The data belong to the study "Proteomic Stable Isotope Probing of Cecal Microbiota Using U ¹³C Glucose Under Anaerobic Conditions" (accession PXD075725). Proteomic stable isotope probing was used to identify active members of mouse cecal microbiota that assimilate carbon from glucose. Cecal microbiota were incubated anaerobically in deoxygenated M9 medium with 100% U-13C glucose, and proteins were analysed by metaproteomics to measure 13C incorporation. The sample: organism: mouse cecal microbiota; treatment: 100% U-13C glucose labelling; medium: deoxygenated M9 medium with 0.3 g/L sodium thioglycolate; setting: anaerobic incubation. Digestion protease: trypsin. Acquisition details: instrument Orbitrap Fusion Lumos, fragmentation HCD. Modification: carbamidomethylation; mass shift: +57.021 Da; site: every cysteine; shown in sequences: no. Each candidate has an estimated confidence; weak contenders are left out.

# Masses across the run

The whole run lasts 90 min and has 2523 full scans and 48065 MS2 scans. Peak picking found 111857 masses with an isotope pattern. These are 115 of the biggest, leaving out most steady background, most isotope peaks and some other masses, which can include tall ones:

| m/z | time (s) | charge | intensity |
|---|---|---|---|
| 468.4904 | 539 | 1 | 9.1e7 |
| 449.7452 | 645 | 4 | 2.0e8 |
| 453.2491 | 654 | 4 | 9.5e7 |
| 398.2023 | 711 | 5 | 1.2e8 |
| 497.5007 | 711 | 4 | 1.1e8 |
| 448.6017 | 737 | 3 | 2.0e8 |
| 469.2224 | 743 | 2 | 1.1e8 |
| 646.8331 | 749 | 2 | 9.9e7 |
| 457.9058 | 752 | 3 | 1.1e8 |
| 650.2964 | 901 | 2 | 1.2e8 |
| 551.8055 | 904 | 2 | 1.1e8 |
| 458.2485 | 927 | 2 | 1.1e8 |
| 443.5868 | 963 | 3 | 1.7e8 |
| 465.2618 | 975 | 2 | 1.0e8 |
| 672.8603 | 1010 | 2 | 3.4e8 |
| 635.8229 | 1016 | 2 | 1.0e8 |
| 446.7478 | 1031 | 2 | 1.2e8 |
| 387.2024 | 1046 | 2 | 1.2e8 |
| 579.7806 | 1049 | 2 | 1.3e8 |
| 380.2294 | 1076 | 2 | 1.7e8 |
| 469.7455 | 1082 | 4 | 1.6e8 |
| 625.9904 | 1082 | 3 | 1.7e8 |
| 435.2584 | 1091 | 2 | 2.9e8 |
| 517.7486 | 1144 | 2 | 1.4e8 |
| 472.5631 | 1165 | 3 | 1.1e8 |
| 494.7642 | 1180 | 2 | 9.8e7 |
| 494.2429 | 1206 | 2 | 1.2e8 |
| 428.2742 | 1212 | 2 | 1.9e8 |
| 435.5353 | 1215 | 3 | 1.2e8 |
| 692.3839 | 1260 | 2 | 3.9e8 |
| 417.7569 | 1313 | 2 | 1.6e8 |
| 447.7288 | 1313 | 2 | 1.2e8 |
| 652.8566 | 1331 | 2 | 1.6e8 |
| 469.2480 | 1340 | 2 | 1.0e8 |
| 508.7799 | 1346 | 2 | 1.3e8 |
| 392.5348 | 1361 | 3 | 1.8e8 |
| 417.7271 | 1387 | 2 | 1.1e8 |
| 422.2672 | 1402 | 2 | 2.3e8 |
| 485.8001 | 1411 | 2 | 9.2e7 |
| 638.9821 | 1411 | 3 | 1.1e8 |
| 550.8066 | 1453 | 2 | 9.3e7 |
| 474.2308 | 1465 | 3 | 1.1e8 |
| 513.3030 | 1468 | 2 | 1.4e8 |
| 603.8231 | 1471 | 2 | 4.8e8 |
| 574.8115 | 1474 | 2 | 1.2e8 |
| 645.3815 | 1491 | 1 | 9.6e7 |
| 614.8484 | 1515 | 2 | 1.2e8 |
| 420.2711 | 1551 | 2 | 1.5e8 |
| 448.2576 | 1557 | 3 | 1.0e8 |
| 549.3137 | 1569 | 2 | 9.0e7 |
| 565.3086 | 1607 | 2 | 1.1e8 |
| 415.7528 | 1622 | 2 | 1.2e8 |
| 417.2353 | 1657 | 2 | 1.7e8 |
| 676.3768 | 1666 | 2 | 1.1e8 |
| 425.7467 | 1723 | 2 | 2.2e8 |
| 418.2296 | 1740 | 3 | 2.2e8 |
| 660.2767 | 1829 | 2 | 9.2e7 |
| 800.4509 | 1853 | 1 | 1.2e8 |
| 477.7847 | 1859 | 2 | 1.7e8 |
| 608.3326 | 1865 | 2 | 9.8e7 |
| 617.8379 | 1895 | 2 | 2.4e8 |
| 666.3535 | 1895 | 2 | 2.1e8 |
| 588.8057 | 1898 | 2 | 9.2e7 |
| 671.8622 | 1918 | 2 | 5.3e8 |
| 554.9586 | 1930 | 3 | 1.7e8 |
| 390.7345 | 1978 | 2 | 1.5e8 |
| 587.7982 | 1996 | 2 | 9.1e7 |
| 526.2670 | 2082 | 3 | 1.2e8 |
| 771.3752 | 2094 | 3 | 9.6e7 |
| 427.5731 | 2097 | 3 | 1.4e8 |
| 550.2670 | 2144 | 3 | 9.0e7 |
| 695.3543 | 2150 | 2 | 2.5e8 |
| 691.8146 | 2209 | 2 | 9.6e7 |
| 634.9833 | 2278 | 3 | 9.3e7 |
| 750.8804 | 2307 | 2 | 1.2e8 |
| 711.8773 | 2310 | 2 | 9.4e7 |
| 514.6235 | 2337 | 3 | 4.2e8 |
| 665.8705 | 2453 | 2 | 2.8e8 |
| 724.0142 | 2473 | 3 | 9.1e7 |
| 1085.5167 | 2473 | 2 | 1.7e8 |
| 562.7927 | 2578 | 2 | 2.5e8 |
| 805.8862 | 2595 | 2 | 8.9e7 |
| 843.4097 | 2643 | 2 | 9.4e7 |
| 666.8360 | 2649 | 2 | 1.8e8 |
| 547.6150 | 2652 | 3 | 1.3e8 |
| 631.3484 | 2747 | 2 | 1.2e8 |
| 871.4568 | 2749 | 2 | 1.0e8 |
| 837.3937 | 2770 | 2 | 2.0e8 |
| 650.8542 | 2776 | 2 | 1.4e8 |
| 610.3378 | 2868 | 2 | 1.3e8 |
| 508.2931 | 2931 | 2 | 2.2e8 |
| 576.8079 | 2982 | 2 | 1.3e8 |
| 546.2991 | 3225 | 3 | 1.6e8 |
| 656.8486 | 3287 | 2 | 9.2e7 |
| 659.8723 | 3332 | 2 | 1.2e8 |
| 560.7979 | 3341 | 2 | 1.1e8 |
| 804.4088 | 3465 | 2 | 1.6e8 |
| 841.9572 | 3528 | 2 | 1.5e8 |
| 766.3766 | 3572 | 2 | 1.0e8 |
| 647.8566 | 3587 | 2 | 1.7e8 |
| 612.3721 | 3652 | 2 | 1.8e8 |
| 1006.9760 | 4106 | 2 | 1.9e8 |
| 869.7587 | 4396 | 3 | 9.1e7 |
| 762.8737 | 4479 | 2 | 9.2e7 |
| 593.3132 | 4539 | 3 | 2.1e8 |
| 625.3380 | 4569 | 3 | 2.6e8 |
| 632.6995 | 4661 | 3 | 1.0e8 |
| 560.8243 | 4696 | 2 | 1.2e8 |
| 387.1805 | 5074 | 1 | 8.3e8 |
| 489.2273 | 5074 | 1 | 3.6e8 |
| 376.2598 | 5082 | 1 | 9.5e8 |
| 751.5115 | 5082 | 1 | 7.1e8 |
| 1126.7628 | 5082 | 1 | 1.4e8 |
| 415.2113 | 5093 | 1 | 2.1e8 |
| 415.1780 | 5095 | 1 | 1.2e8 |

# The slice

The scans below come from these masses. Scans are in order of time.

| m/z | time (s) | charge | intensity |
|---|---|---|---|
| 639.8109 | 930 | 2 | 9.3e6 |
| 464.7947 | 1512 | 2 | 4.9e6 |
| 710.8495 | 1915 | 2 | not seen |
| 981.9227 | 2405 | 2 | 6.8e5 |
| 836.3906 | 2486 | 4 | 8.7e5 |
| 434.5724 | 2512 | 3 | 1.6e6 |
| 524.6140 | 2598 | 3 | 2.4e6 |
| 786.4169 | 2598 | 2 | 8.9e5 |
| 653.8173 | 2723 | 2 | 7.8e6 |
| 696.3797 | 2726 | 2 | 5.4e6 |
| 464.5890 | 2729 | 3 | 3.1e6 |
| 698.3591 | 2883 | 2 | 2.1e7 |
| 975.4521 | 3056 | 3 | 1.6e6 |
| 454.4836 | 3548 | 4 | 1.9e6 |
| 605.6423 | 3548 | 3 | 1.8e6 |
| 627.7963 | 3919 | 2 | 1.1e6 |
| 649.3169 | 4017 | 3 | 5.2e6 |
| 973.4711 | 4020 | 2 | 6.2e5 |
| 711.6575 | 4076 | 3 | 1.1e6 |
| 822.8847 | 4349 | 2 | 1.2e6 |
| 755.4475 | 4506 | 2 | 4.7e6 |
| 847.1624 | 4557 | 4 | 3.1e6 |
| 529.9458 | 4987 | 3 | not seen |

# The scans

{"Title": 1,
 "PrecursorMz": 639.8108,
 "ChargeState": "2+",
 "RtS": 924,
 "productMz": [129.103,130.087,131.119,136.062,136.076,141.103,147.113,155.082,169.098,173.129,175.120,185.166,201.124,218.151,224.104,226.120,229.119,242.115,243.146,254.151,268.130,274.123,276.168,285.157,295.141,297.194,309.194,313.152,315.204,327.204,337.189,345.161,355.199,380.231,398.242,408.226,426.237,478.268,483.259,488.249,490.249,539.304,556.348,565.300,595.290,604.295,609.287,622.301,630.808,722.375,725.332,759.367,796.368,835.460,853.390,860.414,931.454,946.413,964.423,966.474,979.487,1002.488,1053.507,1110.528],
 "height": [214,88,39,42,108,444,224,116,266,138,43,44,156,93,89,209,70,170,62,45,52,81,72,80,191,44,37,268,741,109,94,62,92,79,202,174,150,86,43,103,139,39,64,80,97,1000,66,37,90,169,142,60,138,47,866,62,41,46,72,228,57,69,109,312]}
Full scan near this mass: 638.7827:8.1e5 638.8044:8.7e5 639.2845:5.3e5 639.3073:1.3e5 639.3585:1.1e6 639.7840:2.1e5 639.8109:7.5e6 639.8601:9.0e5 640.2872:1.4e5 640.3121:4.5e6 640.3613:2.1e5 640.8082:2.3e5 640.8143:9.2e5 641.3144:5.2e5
Fragment ions:
147.113 y1
218.151 y2
315.204 y3
478.268 y4
565.300 y5
725.332 y6
796.368 y7
853.390 y8
966.474 y9
1053.507 y10
1110.528 y11
604.295 y12++
169.098 b2
226.120 b3
313.152 b4
426.237 b5
483.259 b6
964.423 b10
129.103 y1-H2O
130.087 y1-NH3
201.124 y2-NH3
297.194 y3-H2O
595.290 y12-H2O++
295.141 b4-H2O
408.226 b5-H2O
946.413 b10-H2O
141.103 a2
285.157 a4
398.242 a5
630.808 prec-H2O++
155.082 internal PG
224.104 internal PGS-H2O
242.115 internal PGS
355.199 internal PGSI
136.076 imm Y
Ranked matches: {"APGSIGACSYPAK": "99%"}

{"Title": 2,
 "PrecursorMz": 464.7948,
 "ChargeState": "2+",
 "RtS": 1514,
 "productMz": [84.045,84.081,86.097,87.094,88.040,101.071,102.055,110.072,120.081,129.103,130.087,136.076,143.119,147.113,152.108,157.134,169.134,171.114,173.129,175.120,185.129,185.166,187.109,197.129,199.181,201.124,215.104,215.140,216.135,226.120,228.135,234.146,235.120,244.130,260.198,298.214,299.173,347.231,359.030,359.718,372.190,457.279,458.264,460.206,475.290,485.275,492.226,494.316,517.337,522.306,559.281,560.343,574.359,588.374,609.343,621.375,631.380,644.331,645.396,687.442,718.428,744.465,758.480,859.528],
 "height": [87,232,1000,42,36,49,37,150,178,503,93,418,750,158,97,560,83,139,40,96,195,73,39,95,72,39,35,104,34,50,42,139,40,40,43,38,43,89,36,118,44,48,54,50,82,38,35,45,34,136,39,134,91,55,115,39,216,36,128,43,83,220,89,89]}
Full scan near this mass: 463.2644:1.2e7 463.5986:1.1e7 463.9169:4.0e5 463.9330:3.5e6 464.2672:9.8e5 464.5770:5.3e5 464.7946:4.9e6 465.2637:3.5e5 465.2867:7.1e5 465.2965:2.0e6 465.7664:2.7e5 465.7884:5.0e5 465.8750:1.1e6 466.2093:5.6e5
Fragment ions:
147.113 y1
260.198 y2
560.343 y6
631.380 y7
744.465 y8
185.129 b2
298.214 b3
129.103 y1-H2O
130.087 y1-NH3
157.134 a2
84.081 imm K-NH3
86.097 imm L/I
Ranked matches: {"AIIASAAALK": "70%", "AIIALKDGK": "25%"}
More than one peptide fits the precursor and some of the fragments.

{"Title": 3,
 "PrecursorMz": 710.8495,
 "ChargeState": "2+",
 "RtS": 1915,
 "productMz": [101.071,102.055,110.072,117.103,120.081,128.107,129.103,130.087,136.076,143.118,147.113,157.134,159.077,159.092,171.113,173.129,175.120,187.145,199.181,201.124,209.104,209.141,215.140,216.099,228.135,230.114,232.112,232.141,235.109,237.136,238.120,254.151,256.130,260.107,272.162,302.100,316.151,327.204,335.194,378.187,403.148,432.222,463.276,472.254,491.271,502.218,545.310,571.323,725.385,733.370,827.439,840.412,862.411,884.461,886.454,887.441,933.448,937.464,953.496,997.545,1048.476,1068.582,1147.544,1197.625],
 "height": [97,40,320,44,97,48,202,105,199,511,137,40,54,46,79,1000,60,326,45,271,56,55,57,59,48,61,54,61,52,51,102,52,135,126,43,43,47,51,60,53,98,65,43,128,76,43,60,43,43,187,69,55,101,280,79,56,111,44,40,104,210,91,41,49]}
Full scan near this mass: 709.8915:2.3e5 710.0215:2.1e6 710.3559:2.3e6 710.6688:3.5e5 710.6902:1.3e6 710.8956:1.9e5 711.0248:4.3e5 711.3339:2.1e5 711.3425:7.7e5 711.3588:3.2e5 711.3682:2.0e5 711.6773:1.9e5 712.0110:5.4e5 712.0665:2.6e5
Fragment ions: no assignments
Ranked matches: no confident match

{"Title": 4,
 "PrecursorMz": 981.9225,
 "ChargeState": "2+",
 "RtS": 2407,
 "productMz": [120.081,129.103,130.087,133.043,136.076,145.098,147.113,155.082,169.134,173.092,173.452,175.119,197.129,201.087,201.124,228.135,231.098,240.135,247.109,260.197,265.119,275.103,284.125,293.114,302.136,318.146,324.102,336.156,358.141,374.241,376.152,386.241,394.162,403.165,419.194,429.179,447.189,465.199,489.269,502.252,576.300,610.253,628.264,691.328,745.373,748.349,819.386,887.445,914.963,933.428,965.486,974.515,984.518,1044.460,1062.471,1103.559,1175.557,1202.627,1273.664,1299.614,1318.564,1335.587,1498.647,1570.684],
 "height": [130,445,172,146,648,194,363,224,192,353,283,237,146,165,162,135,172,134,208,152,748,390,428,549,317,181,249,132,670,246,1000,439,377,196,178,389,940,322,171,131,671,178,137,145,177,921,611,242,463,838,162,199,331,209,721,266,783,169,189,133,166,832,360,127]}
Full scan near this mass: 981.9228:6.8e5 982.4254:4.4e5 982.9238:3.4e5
Fragment ions:
147.113 y1
260.197 y2
374.241 y3
489.269 y4
576.300 y5
691.328 y6
748.349 y7
819.386 y8
933.428 y9
1062.471 y10
1175.557 y11
1335.587 y12
1498.647 y13
293.114 b2
394.162 b3
465.199 b4
628.264 b5
129.103 y1-H2O
130.087 y1-NH3
1044.460 y10-H2O
1318.564 y12-NH3
275.103 b2-H2O
376.152 b3-H2O
447.189 b4-H2O
610.253 b5-H2O
265.119 a2
145.098 internal TA-CO
155.082 internal TA-H2O
173.092 internal TA
228.135 internal NL
318.146 internal YTA-H2O
324.102 internal YC
336.156 internal YTA
403.165 internal CLE
133.043 imm C(cam)
136.076 imm Y
Ranked matches: {"EYTAYCLENAGDSDNLK": "99%"}

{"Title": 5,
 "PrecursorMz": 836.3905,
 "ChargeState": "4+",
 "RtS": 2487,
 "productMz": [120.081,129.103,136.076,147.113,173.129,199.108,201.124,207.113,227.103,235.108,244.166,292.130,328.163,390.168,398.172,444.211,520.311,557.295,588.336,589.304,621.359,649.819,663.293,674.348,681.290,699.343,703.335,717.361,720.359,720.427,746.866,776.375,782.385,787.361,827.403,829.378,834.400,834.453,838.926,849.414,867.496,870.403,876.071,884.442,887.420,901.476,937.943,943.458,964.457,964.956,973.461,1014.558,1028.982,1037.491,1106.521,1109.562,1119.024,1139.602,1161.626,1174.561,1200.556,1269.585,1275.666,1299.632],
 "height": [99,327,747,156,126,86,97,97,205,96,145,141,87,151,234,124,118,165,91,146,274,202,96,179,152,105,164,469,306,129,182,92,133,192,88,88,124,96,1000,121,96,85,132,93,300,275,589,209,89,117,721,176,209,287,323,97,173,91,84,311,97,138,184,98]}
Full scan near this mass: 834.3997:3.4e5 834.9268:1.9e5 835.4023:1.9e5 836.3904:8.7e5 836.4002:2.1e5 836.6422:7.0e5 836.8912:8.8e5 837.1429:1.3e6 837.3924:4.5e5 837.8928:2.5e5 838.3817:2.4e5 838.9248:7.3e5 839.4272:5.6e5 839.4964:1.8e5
Fragment ions:
147.113 y1
520.311 y5
621.359 y6
720.427 y7
867.496 y8
1139.602 y11
1299.632 y12
787.361 y14++
887.420 y16++
937.943 y17++
973.461 y18++
1037.491 y19++
1119.024 y20++
1200.556 y21++
876.071 y23+++
589.304 b5
717.361 b6
943.458 b8
1106.521 b9
1269.585 b10
129.103 y1-H2O
829.378 y15-NH3++
964.457 y18-H2O++
964.956 y18-NH3++
1028.982 y19-NH3++
173.129 internal TV-CO
199.108 internal PE-CO
201.124 internal TV
227.103 internal PE
292.130 internal YQ
390.168 internal PEY
681.290 internal PEYYQ
120.081 imm F
136.076 imm Y
Ranked matches: {"MKTDIQPEYYQATVTCNCGNTFVTGSTKK": "99%"}

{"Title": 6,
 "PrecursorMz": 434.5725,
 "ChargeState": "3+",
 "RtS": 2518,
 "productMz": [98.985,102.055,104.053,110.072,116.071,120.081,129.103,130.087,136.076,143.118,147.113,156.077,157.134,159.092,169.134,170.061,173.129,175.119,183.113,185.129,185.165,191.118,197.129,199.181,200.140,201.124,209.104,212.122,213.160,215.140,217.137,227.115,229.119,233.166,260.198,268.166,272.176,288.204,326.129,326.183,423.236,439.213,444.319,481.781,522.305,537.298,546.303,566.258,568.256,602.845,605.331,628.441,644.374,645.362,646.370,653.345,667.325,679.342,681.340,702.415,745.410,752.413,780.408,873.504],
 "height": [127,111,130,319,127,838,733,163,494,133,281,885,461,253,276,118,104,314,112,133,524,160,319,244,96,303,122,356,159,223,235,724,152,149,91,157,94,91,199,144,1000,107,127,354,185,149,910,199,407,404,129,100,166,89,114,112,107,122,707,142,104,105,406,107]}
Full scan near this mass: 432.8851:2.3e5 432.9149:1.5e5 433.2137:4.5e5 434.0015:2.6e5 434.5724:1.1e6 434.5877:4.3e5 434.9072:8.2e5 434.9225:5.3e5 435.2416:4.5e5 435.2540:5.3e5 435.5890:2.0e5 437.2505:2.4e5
Fragment ions:
156.077 y1
227.115 y2
326.183 y3
423.236 y4
212.122 y4++
522.305 y5
326.129 b3
439.213 b4
568.256 b5
681.340 b6
780.408 b7
209.104 y2-H2O
653.345 a6
752.413 a7
268.166 internal PVA
102.055 imm E
104.053 imm M
110.072 imm H
Ranked matches: {"MGHIELVVPVAH": "99%"}

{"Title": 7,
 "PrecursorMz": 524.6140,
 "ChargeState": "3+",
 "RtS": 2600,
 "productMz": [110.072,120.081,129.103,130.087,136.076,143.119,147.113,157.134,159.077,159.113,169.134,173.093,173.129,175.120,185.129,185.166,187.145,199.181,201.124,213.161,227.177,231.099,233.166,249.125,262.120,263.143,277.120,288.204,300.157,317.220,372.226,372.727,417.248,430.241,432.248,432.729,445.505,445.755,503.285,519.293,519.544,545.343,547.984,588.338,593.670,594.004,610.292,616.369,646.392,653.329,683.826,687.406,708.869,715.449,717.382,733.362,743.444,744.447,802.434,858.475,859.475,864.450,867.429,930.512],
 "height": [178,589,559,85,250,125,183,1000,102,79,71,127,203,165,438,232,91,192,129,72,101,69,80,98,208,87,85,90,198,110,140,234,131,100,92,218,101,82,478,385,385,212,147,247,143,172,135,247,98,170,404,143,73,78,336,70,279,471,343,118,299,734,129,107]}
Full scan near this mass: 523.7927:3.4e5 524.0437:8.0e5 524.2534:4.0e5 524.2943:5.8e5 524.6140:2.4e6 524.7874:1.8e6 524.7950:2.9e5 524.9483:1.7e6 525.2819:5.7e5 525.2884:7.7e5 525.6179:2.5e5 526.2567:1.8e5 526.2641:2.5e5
Fragment ions:
147.113 y1
317.220 y3
159.113 y3++
432.248 y4
503.285 y5
616.369 y6
687.406 y7
802.434 y8
129.103 y1-H2O
130.087 y1-NH3
653.329 b6-H2O
867.429 b8-H2O
231.099 a2
Ranked matches: {"EELKNGVDALADAVK": "99%"}

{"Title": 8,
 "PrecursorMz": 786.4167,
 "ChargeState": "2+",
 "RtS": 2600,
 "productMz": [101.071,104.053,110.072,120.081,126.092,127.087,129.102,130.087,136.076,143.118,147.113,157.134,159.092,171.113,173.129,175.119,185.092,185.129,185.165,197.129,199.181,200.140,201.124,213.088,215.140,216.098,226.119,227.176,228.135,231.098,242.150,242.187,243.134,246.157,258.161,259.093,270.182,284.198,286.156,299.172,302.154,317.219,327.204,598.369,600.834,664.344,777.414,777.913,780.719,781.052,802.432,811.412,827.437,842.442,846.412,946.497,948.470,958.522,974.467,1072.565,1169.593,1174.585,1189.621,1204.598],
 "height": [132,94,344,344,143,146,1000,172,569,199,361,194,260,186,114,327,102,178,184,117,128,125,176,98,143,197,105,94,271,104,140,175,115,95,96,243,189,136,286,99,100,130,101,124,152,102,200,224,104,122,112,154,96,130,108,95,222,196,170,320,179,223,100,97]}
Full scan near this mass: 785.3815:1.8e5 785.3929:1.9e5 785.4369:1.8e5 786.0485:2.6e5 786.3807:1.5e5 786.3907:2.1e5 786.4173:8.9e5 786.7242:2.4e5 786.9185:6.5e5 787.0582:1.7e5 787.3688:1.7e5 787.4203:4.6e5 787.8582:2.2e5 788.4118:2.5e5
The same neutral mass as scan 7, in a different charge state and at about the same time. Recurring here: scan 7's y1, y3 and y8.
Fragment ions:
147.113 y1
317.219 y3
802.432 y8
958.522 y10
1072.565 y11
600.834 y12++
259.093 b2
129.102 y1-H2O
130.087 y1-NH3
231.098 a2
777.414 prec-H2O++
777.913 prec-NH3++
Ranked matches: {"EELKNGVDALADAVK": "99%"}

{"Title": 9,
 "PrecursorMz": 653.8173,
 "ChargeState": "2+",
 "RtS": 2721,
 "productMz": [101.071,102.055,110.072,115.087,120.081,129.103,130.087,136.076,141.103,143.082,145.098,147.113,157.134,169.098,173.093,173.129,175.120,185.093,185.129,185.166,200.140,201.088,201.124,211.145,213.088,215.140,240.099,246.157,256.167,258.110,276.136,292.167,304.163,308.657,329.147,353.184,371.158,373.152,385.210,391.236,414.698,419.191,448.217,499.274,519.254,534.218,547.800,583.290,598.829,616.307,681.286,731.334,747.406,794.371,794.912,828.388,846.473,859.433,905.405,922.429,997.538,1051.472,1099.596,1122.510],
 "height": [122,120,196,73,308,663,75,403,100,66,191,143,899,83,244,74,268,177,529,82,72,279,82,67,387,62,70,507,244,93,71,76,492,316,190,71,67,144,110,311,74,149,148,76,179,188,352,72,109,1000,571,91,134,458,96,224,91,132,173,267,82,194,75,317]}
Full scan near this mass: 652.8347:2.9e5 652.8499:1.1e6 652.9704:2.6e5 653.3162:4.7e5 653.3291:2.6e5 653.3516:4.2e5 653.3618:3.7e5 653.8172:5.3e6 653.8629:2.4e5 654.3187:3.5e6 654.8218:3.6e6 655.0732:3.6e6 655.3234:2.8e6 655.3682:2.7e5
Fragment ions:
175.120 y1
304.163 y2
419.191 y3
534.218 y4
681.286 y5
794.371 y6
922.429 y7
1051.472 y8
1122.510 y9
185.129 b2
256.167 b3
385.210 b4
905.405 y7-NH3
157.134 a2
329.147 internal AEQ
101.071 imm Q
102.055 imm E
120.081 imm F
Ranked matches: {"ALAEQLFDDER": "99%"}

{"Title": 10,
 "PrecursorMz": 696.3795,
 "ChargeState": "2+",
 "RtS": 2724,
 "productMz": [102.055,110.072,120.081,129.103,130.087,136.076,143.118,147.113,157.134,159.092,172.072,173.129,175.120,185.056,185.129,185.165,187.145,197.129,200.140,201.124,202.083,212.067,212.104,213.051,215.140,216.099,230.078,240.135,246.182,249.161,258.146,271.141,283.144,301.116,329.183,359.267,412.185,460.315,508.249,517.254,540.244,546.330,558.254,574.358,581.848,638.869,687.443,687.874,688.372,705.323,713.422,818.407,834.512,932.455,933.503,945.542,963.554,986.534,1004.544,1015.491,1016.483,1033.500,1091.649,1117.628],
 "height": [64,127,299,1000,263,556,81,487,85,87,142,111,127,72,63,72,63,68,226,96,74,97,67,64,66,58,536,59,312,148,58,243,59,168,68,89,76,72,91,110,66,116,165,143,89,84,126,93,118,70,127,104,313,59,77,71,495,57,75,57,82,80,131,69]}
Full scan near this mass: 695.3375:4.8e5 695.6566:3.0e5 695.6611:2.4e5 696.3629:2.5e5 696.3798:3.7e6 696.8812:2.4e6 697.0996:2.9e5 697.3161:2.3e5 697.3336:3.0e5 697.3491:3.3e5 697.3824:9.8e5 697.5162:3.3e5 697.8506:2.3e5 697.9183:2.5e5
Fragment ions:
147.113 y1
246.182 y2
359.267 y3
460.315 y4
574.358 y5
687.443 y6
834.512 y7
963.554 y8
1091.649 y9
546.330 y9++
581.848 y10++
638.869 y11++
230.078 b2
301.116 b3
558.254 b5
705.323 b6
818.407 b7
932.455 b8
1033.500 b9
517.254 b9++
129.103 y1-H2O
130.087 y1-NH3
945.542 y8-H2O
212.067 b2-H2O
213.051 b2-NH3
412.185 b4-NH3
540.244 b5-H2O
1015.491 b9-H2O
508.249 b9-H2O++
202.083 a2
687.874 prec-NH3++
187.145 internal TL-CO
197.129 internal TL-H2O
200.140 internal AK
215.140 internal TL
216.099 internal NT
240.135 internal KE-H2O
258.146 internal KE
329.183 internal AKE
102.055 imm E
120.081 imm F
688.372 prec-NH3++ isotope
Ranked matches: {"DNAKEFINTLVK": "99%"}

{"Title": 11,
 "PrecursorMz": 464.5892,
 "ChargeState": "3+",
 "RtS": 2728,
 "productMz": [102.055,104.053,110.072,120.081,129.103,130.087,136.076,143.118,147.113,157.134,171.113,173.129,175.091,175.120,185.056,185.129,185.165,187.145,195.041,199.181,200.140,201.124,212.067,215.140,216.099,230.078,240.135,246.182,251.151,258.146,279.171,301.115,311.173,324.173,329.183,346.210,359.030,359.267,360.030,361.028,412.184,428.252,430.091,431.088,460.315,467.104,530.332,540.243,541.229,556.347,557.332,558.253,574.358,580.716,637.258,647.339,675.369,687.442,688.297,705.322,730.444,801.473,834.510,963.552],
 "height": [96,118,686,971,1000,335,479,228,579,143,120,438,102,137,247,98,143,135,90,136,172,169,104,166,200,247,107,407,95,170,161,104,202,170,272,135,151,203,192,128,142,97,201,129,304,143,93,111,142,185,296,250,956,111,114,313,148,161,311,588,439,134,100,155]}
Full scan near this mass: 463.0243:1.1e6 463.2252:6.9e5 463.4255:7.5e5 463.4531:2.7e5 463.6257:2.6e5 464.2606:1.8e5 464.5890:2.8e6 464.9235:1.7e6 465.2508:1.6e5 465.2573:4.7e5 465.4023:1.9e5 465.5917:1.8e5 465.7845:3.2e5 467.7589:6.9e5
The same neutral mass as scan 10, at another charge and at about the same time. The peaks in common include that scan's y1, y2, y3, y4, y5, y6, y7 and y8.
Fragment ions:
147.113 y1
246.182 y2
359.267 y3
460.315 y4
574.358 y5
687.442 y6
834.510 y7
963.552 y8
230.078 b2
301.115 b3
558.253 b5
705.322 b6
129.103 y1-H2O
130.087 y1-NH3
556.347 y5-H2O
557.332 y5-NH3
279.171 y5-NH3++
212.067 b2-H2O
412.184 b4-NH3
540.243 b5-H2O
541.229 b5-NH3
688.297 b6-NH3
187.145 internal TL-CO
200.140 internal AK
215.140 internal TL
216.099 internal NT
240.135 internal KE-H2O
258.146 internal KE
311.173 internal AKE-H2O
329.183 internal AKE
428.252 internal NTLV
102.055 imm E
120.081 imm F
Ranked matches: {"DNAKEFINTLVK": "99%"}

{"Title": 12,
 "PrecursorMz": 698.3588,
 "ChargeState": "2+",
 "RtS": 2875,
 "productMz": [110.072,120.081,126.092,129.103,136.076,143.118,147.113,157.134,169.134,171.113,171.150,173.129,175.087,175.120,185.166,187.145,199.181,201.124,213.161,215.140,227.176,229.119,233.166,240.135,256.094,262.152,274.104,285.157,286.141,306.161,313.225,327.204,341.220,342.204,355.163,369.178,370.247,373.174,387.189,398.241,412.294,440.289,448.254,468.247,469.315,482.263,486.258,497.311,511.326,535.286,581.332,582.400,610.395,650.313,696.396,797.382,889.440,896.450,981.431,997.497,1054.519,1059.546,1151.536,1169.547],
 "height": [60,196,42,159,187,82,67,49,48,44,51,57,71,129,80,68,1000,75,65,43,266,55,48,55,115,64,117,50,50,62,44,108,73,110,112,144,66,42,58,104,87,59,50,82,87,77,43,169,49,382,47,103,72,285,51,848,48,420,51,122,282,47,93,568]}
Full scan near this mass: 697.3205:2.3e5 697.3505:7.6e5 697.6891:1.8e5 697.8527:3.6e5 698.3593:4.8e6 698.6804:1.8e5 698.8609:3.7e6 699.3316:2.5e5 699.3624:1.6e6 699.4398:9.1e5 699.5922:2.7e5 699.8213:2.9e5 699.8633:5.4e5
Fragment ions:
175.120 y1
262.152 y2
448.254 y4
535.286 y5
650.313 y6
797.382 y7
896.450 y8
997.497 y9
1054.519 y10
1169.547 y11
227.176 b2
342.204 b3
1151.536 y11-H2O
482.263 b5-H2O
581.332 b6-H2O
199.181 a2
173.129 internal TV-CO
201.124 internal TV
229.119 internal LD
256.094 internal DGT-H2O
274.104 internal DGT
286.141 internal LDG
373.174 internal DGTV
387.189 internal LDGT
120.081 imm F
Ranked matches: {"LLDGTVFDSSVSR": "99%"}

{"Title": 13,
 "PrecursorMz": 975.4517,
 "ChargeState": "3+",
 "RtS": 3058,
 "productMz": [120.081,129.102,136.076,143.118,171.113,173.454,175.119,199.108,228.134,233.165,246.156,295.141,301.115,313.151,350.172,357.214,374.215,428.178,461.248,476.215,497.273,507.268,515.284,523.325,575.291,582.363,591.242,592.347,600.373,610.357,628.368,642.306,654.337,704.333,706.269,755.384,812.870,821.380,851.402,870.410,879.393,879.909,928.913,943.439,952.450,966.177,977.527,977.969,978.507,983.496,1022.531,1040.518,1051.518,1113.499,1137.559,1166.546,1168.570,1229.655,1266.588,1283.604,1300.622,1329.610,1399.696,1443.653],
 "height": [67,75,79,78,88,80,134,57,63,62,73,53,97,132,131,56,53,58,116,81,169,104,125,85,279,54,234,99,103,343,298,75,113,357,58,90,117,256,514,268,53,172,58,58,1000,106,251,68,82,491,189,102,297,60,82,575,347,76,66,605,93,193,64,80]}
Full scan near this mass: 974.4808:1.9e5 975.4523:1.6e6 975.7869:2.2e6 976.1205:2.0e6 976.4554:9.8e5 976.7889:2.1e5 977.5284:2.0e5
Fragment ions:
175.119 y1
246.156 y2
374.215 y3
461.248 y4
575.291 y5
704.333 y6
851.402 y7
952.450 y8
1051.518 y9
1166.546 y10
1329.610 y11
1443.653 y12
821.380 y14++
171.113 b2
507.268 b5
654.337 b6
755.384 b7
870.410 b8
983.496 b9
1040.518 b10
1168.570 b11
1283.604 b12
642.306 b12++
879.909 b16++
812.870 y14-NH3++
1266.588 b12-NH3
928.913 b17-NH3++
143.118 a2
199.108 internal PT
295.141 internal PTN-H2O
301.115 internal GQD
313.151 internal PTN
428.178 internal DPTN
476.215 internal PTNY
591.242 internal PTNYD
120.081 imm F
136.076 imm Y
Ranked matches: {"AVAQHFTDIGQDPTNYDVTFENSQAR": "99%"}

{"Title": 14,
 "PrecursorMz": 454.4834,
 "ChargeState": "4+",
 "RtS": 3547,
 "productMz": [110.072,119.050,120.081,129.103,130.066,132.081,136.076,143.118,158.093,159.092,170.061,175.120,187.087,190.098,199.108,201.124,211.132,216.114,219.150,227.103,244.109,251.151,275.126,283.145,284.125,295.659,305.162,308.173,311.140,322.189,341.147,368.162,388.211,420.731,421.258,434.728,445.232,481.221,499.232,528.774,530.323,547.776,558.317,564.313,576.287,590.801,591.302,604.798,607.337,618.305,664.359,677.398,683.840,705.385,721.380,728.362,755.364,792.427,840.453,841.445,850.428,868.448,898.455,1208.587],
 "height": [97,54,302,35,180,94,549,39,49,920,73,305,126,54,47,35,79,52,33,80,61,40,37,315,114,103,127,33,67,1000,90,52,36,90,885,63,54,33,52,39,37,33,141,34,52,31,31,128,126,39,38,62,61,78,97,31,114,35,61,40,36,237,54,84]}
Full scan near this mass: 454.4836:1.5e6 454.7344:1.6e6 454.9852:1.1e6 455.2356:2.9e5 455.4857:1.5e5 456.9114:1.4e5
Fragment ions:
175.120 y1
322.189 y2
421.258 y3
211.132 y3++
607.337 y4
664.359 y5
721.380 y6
850.428 y7
311.140 b2
368.162 b3
618.305 b5
755.364 b6
868.448 b7
434.728 b7++
547.776 b9++
576.287 b10++
1208.587 b11
604.798 b11++
158.093 y1-NH3
305.162 y2-NH3
295.659 y4-NH3++
590.801 y10-NH3++
283.145 a2
840.453 a7
199.108 internal PE-CO
216.114 internal GW-CO
227.103 internal PE
244.109 internal GW
251.151 internal LH
275.126 internal HH
284.125 internal PEG
308.173 internal GLH
341.147 internal PEGG
388.211 internal LHH
445.232 internal GLHH
110.072 imm H
120.081 imm F
136.076 imm Y
159.092 imm W
591.302 y10-NH3++ isotope
Ranked matches: {"YFGLHHLPEGGWVFR": "99%"}

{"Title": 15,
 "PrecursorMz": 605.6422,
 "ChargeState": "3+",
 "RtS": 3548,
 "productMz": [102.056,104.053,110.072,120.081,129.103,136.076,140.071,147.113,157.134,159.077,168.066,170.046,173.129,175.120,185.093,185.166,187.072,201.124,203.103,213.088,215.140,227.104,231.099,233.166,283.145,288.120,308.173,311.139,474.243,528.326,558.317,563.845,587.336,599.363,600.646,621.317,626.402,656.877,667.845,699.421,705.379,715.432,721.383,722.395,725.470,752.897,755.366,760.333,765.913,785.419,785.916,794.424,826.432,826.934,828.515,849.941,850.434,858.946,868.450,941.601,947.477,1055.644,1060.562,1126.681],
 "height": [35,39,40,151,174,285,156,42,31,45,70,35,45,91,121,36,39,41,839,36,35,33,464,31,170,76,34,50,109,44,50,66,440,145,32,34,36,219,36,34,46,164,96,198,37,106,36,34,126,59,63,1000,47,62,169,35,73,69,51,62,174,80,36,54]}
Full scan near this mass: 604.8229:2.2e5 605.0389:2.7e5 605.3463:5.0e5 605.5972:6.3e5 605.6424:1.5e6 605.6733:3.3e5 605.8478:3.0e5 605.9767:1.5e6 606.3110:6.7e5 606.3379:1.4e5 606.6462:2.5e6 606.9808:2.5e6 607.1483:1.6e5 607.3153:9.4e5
Same neutral mass as scan 14, at another charge and at about the same time. Recurring here: that scan's b2, b6, b7, y1 and y6.
Fragment ions:
175.120 y1
721.383 y6
947.477 y8
474.243 y8++
1060.562 y9
667.845 y11++
752.897 y13++
826.432 y14++
311.139 b2
755.366 b6
868.450 b7
283.145 a2
308.173 internal GLH
102.056 imm E
110.072 imm H
120.081 imm F
136.076 imm Y
826.934 y14++ isotope
Ranked matches: {"YFGLHHLPEGGWVFR": "99%"}

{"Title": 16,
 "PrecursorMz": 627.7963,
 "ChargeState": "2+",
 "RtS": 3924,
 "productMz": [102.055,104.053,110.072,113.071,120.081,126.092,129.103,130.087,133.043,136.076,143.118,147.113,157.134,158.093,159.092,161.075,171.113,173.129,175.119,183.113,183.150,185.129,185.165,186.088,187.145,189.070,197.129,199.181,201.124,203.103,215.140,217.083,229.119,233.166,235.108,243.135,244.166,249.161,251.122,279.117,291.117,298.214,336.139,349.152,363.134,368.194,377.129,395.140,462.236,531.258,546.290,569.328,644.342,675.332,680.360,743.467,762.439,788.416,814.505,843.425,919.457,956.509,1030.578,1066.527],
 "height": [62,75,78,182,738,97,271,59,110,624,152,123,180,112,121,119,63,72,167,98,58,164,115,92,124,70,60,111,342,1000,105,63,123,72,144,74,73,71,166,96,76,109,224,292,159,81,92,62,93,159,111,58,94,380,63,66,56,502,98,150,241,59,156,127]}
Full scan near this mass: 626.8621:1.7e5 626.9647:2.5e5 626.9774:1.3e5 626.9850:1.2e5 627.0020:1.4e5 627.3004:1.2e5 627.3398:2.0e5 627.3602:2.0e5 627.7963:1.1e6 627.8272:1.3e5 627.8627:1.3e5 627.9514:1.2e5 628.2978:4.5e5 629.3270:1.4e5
Fragment ions:
175.119 y1
546.290 y4
675.332 y5
788.416 y6
919.457 y7
1066.527 y8
189.070 b2
336.139 b3
158.093 y1-NH3
161.075 a2
102.055 imm E
104.053 imm M
120.081 imm F
Ranked matches: {"GMFMIEELER": "99%"}

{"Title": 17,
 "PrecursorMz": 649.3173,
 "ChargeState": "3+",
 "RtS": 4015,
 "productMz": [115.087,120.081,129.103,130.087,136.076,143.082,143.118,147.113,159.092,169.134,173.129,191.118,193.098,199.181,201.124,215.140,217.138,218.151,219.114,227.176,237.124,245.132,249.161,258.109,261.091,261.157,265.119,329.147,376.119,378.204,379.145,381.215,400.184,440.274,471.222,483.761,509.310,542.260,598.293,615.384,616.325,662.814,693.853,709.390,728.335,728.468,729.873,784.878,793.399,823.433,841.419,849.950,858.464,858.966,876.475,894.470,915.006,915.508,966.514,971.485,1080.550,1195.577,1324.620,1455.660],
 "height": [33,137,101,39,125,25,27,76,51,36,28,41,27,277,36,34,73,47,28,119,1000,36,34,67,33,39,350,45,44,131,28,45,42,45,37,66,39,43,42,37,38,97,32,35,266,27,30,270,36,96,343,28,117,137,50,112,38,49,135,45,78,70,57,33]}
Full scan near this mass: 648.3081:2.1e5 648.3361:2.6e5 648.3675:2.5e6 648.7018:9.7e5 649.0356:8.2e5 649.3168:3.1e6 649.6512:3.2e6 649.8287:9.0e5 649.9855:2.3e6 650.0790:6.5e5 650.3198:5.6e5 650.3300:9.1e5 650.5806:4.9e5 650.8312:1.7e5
Fragment ions:
147.113 y1
218.151 y2
381.215 y3
509.310 y4
709.390 y6
823.433 y7
894.470 y8
1080.550 y9
1195.577 y10
598.293 y10++
1324.620 y11
662.814 y11++
1455.660 y12
728.335 y12++
784.878 y13++
841.419 y14++
265.119 b2
378.204 b3
129.103 y1-H2O
130.087 y1-NH3
201.124 y2-NH3
237.124 a2
199.181 internal LL-CO
217.138 internal LM-CO
227.176 internal LL
245.132 internal LM
261.091 internal ME
376.119 internal MED
136.076 imm Y
159.092 imm W
Ranked matches: {"TYLLMEDWANAEKYAK": "99%"}
Probably mixed in: AADAAAAIGEGLQAFCIPGSVADHRK (4+), giving b2 143.082, b3 258.109, b4 329.147, b5 400.184, y3 440.274, b6 471.222, b7 542.260, y9 966.514

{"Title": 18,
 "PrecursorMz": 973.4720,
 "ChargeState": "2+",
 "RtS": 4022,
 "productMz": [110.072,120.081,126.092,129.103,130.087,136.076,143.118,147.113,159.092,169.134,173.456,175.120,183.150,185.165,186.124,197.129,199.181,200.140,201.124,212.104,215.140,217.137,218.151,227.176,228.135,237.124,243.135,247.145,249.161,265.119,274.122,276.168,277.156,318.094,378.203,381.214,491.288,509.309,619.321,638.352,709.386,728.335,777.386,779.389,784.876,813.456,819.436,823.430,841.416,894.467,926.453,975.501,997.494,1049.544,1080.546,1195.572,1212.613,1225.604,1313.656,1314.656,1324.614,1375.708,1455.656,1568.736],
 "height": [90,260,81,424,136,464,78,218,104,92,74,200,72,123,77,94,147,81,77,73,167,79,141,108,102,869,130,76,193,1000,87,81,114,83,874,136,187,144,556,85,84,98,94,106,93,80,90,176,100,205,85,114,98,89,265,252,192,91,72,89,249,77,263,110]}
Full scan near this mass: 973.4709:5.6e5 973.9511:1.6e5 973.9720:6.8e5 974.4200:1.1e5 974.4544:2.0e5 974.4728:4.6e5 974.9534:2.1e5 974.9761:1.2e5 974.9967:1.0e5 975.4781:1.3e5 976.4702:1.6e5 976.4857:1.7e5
Same neutral mass as scan 17, at another charge and at about the same time. Shared peaks include scan 17's y8, y9, y10, y11, y12, y12++, y13++ and y14++.
Fragment ions:
147.113 y1
218.151 y2
381.214 y3
509.309 y4
638.352 y5
709.386 y6
823.430 y7
894.467 y8
1080.546 y9
1195.572 y10
1324.614 y11
1455.656 y12
728.335 y12++
1568.736 y13
784.876 y13++
841.416 y14++
265.119 b2
378.203 b3
491.288 b4
129.103 y1-H2O
130.087 y1-NH3
200.140 y2-H2O
201.124 y2-NH3
237.124 a2
199.181 internal LL-CO
227.176 internal LL
249.161 internal YL-CO
277.156 internal YL
136.076 imm Y
159.092 imm W
Ranked matches: {"TYLLMEDWANAEKYAK": "99%"}

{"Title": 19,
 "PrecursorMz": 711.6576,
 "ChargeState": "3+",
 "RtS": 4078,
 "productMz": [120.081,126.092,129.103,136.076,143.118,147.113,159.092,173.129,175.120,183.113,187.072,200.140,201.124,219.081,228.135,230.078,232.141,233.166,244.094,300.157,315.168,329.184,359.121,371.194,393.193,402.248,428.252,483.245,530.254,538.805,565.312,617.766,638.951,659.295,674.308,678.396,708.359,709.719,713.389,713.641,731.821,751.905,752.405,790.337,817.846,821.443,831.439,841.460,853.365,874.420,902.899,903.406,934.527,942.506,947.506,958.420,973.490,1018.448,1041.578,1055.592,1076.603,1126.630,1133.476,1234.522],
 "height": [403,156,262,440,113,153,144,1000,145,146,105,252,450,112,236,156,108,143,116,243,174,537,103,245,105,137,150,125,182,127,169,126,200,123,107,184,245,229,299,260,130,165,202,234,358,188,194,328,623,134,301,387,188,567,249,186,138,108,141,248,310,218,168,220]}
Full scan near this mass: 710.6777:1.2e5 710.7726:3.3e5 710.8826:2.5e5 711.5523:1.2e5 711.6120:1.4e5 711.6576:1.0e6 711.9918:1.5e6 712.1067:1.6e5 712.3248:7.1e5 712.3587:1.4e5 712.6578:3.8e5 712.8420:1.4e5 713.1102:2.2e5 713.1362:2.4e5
Fragment ions:
175.120 y1
393.193 y3
530.254 y4
659.295 y5
790.337 y6
1018.448 y8
1133.476 y9
1234.522 y10
617.766 y10++
674.308 y11++
731.821 y12++
817.846 y14++
853.365 y15++
902.899 y16++
201.124 b2
329.184 b3
428.252 b4
958.420 y17-NH3++
183.113 b2-H2O
173.129 a2
228.135 internal VAG
244.094 internal AGD
359.121 internal AGDD
903.406 y16++ isotope
Ranked matches: {"SIQVAGDDLTDDIMEHMSR": "99%"}

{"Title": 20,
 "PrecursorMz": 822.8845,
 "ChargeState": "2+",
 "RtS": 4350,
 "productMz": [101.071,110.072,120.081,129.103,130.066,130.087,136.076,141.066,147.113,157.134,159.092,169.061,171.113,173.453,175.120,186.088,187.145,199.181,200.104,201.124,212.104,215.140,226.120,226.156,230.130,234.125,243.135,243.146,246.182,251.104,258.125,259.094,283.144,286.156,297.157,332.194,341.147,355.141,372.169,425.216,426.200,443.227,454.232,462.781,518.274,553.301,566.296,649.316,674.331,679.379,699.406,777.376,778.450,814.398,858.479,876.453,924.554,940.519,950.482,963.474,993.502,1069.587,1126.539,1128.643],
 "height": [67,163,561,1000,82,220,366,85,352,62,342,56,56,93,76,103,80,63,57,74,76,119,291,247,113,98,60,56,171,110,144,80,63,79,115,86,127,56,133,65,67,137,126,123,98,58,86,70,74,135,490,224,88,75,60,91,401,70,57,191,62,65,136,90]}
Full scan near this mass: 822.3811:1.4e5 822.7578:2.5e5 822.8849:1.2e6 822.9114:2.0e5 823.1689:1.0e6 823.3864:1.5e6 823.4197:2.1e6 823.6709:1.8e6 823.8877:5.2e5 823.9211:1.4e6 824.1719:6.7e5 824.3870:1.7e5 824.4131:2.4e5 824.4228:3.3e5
Fragment ions:
147.113 y1
332.194 y3
518.274 y4
649.316 y5
777.376 y7
963.474 y9
1126.539 y10
258.125 b2
372.169 b3
129.103 y1-H2O
130.087 y1-NH3
201.124 y2-NH3
355.141 b3-NH3
230.130 a2
120.081 imm F
136.076 imm Y
159.092 imm W
Ranked matches: {"WANFYSVGAMWNAK": "99%"}

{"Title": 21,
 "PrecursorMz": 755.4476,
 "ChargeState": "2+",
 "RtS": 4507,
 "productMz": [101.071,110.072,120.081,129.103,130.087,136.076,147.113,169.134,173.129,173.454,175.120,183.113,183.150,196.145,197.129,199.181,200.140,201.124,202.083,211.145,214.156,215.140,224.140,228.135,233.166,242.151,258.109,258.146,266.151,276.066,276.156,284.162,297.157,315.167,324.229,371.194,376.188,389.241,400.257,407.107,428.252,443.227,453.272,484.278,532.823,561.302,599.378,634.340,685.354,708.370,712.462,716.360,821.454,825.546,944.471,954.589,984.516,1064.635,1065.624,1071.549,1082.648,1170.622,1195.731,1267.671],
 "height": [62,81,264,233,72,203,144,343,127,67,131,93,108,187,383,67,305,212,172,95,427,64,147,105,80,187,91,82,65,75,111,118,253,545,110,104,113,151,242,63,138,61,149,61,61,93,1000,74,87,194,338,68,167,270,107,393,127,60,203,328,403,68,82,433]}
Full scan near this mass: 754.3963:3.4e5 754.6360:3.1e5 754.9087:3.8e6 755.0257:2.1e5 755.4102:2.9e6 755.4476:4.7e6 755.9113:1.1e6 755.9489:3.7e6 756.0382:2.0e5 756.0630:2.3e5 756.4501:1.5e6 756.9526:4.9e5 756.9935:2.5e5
Fragment ions:
147.113 y1
276.156 y2
389.241 y3
599.378 y5
712.462 y6
825.546 y7
954.589 y8
1082.648 y9
1195.731 y10
201.124 b2
315.167 b3
428.252 b4
685.354 b6
129.103 y1-H2O
130.087 y1-NH3
258.146 y2-H2O
1064.635 y9-H2O
1065.624 y9-NH3
532.823 y9-H2O++
183.113 b2-H2O
297.157 b3-H2O
173.129 a2
400.257 a4
183.150 internal LP-CO
200.140 internal NI-CO
202.083 internal SN
211.145 internal LP
228.135 internal NI
258.109 internal QE
324.229 internal ILP
371.194 internal IQE
443.227 internal SNIQ
453.272 internal EILP
484.278 internal IQEI
101.071 imm Q
Ranked matches: {"ISNIQEILPILEK": "99%"}
Probably mixed in: QLPVSYLFSEVAR (2+), giving y1 175.120, b2 242.151, y5 561.302, y6 708.370, y7 821.454, y8 984.516, y9 1071.549, y10 1170.622, y11 1267.671

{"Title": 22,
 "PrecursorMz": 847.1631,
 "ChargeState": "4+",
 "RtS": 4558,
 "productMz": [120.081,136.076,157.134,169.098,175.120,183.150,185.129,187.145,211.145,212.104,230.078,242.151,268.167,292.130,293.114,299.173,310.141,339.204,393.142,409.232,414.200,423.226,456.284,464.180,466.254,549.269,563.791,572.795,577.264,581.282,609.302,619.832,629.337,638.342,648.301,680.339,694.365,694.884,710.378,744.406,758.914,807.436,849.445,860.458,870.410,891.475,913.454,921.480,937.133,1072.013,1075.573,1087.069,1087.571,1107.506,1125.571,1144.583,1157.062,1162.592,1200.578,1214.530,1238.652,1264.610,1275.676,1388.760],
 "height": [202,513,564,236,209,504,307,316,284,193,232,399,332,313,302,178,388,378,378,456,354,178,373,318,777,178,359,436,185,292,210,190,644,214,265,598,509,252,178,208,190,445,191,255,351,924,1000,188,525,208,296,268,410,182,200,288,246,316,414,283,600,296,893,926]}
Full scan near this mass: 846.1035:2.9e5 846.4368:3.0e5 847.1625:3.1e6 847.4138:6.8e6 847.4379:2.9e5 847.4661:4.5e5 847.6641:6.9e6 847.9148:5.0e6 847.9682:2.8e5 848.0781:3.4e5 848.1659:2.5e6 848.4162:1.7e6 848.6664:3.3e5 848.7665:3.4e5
Fragment ions:
175.120 y1
409.232 y3
466.254 y4
581.282 y5
694.365 y6
1072.013 y19++
1157.062 y21++
1200.578 y22++
1264.610 y23++
913.454 y25+++
937.133 y26+++
185.129 b2
299.173 b3
414.200 b4
577.264 b5
648.301 b6
157.134 a2
549.269 a5
339.204 internal PIQ
393.142 internal NDY
464.180 internal NDYA
136.076 imm Y
Ranked matches: {"ALNDYAPIQSGIMSTIHAYTGDQMILDGPHR": "99%"}

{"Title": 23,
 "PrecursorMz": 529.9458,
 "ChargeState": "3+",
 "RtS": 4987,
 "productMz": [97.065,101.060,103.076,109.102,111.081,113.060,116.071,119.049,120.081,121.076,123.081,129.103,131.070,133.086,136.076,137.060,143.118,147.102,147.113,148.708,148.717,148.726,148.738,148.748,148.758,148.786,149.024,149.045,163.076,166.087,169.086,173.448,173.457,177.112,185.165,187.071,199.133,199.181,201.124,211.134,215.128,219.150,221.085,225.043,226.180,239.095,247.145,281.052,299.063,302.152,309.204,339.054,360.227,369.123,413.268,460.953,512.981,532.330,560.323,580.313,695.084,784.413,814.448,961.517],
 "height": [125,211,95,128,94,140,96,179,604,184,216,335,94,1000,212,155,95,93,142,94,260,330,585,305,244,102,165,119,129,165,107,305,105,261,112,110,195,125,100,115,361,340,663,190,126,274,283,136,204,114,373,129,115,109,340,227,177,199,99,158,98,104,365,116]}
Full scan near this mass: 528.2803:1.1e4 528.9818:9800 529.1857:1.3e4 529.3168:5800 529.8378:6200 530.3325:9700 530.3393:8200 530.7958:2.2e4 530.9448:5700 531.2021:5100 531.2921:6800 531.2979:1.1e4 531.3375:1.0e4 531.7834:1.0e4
Fragment ions: no assignments
Ranked matches: not identified

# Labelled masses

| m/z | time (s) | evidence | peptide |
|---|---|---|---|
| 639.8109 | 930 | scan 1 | APGSIGACSYPAK |
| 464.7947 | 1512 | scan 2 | AIIASAAALK (uncertain) |
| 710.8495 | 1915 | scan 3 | unassigned |
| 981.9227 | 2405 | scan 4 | EYTAYCLENAGDSDNLK |
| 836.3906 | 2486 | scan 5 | MKTDIQPEYYQATVTCNCGNTFVTGSTKK |
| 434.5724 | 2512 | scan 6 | MGHIELVVPVAH |
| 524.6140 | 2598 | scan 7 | EELKNGVDALADAVK |
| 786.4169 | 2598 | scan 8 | EELKNGVDALADAVK |
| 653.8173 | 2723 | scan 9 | ALAEQLFDDER |
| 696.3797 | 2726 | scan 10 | DNAKEFINTLVK |
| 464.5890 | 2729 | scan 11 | DNAKEFINTLVK |
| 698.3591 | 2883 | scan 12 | LLDGTVFDSSVSR |
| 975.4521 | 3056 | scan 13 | AVAQHFTDIGQDPTNYDVTFENSQAR |
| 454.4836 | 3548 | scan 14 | YFGLHHLPEGGWVFR |
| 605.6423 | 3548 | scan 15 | YFGLHHLPEGGWVFR |
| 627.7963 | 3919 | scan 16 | GMFMIEELER |
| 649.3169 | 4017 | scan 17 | TYLLMEDWANAEKYAK |
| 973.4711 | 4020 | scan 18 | TYLLMEDWANAEKYAK |
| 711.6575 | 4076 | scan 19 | SIQVAGDDLTDDIMEHMSR |
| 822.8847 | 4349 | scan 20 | WANFYSVGAMWNAK |
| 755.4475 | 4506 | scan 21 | ISNIQEILPILEK |
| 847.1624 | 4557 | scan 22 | ALNDYAPIQSGIMSTIHAYTGDQMILDGPHR |
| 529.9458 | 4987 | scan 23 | unassigned |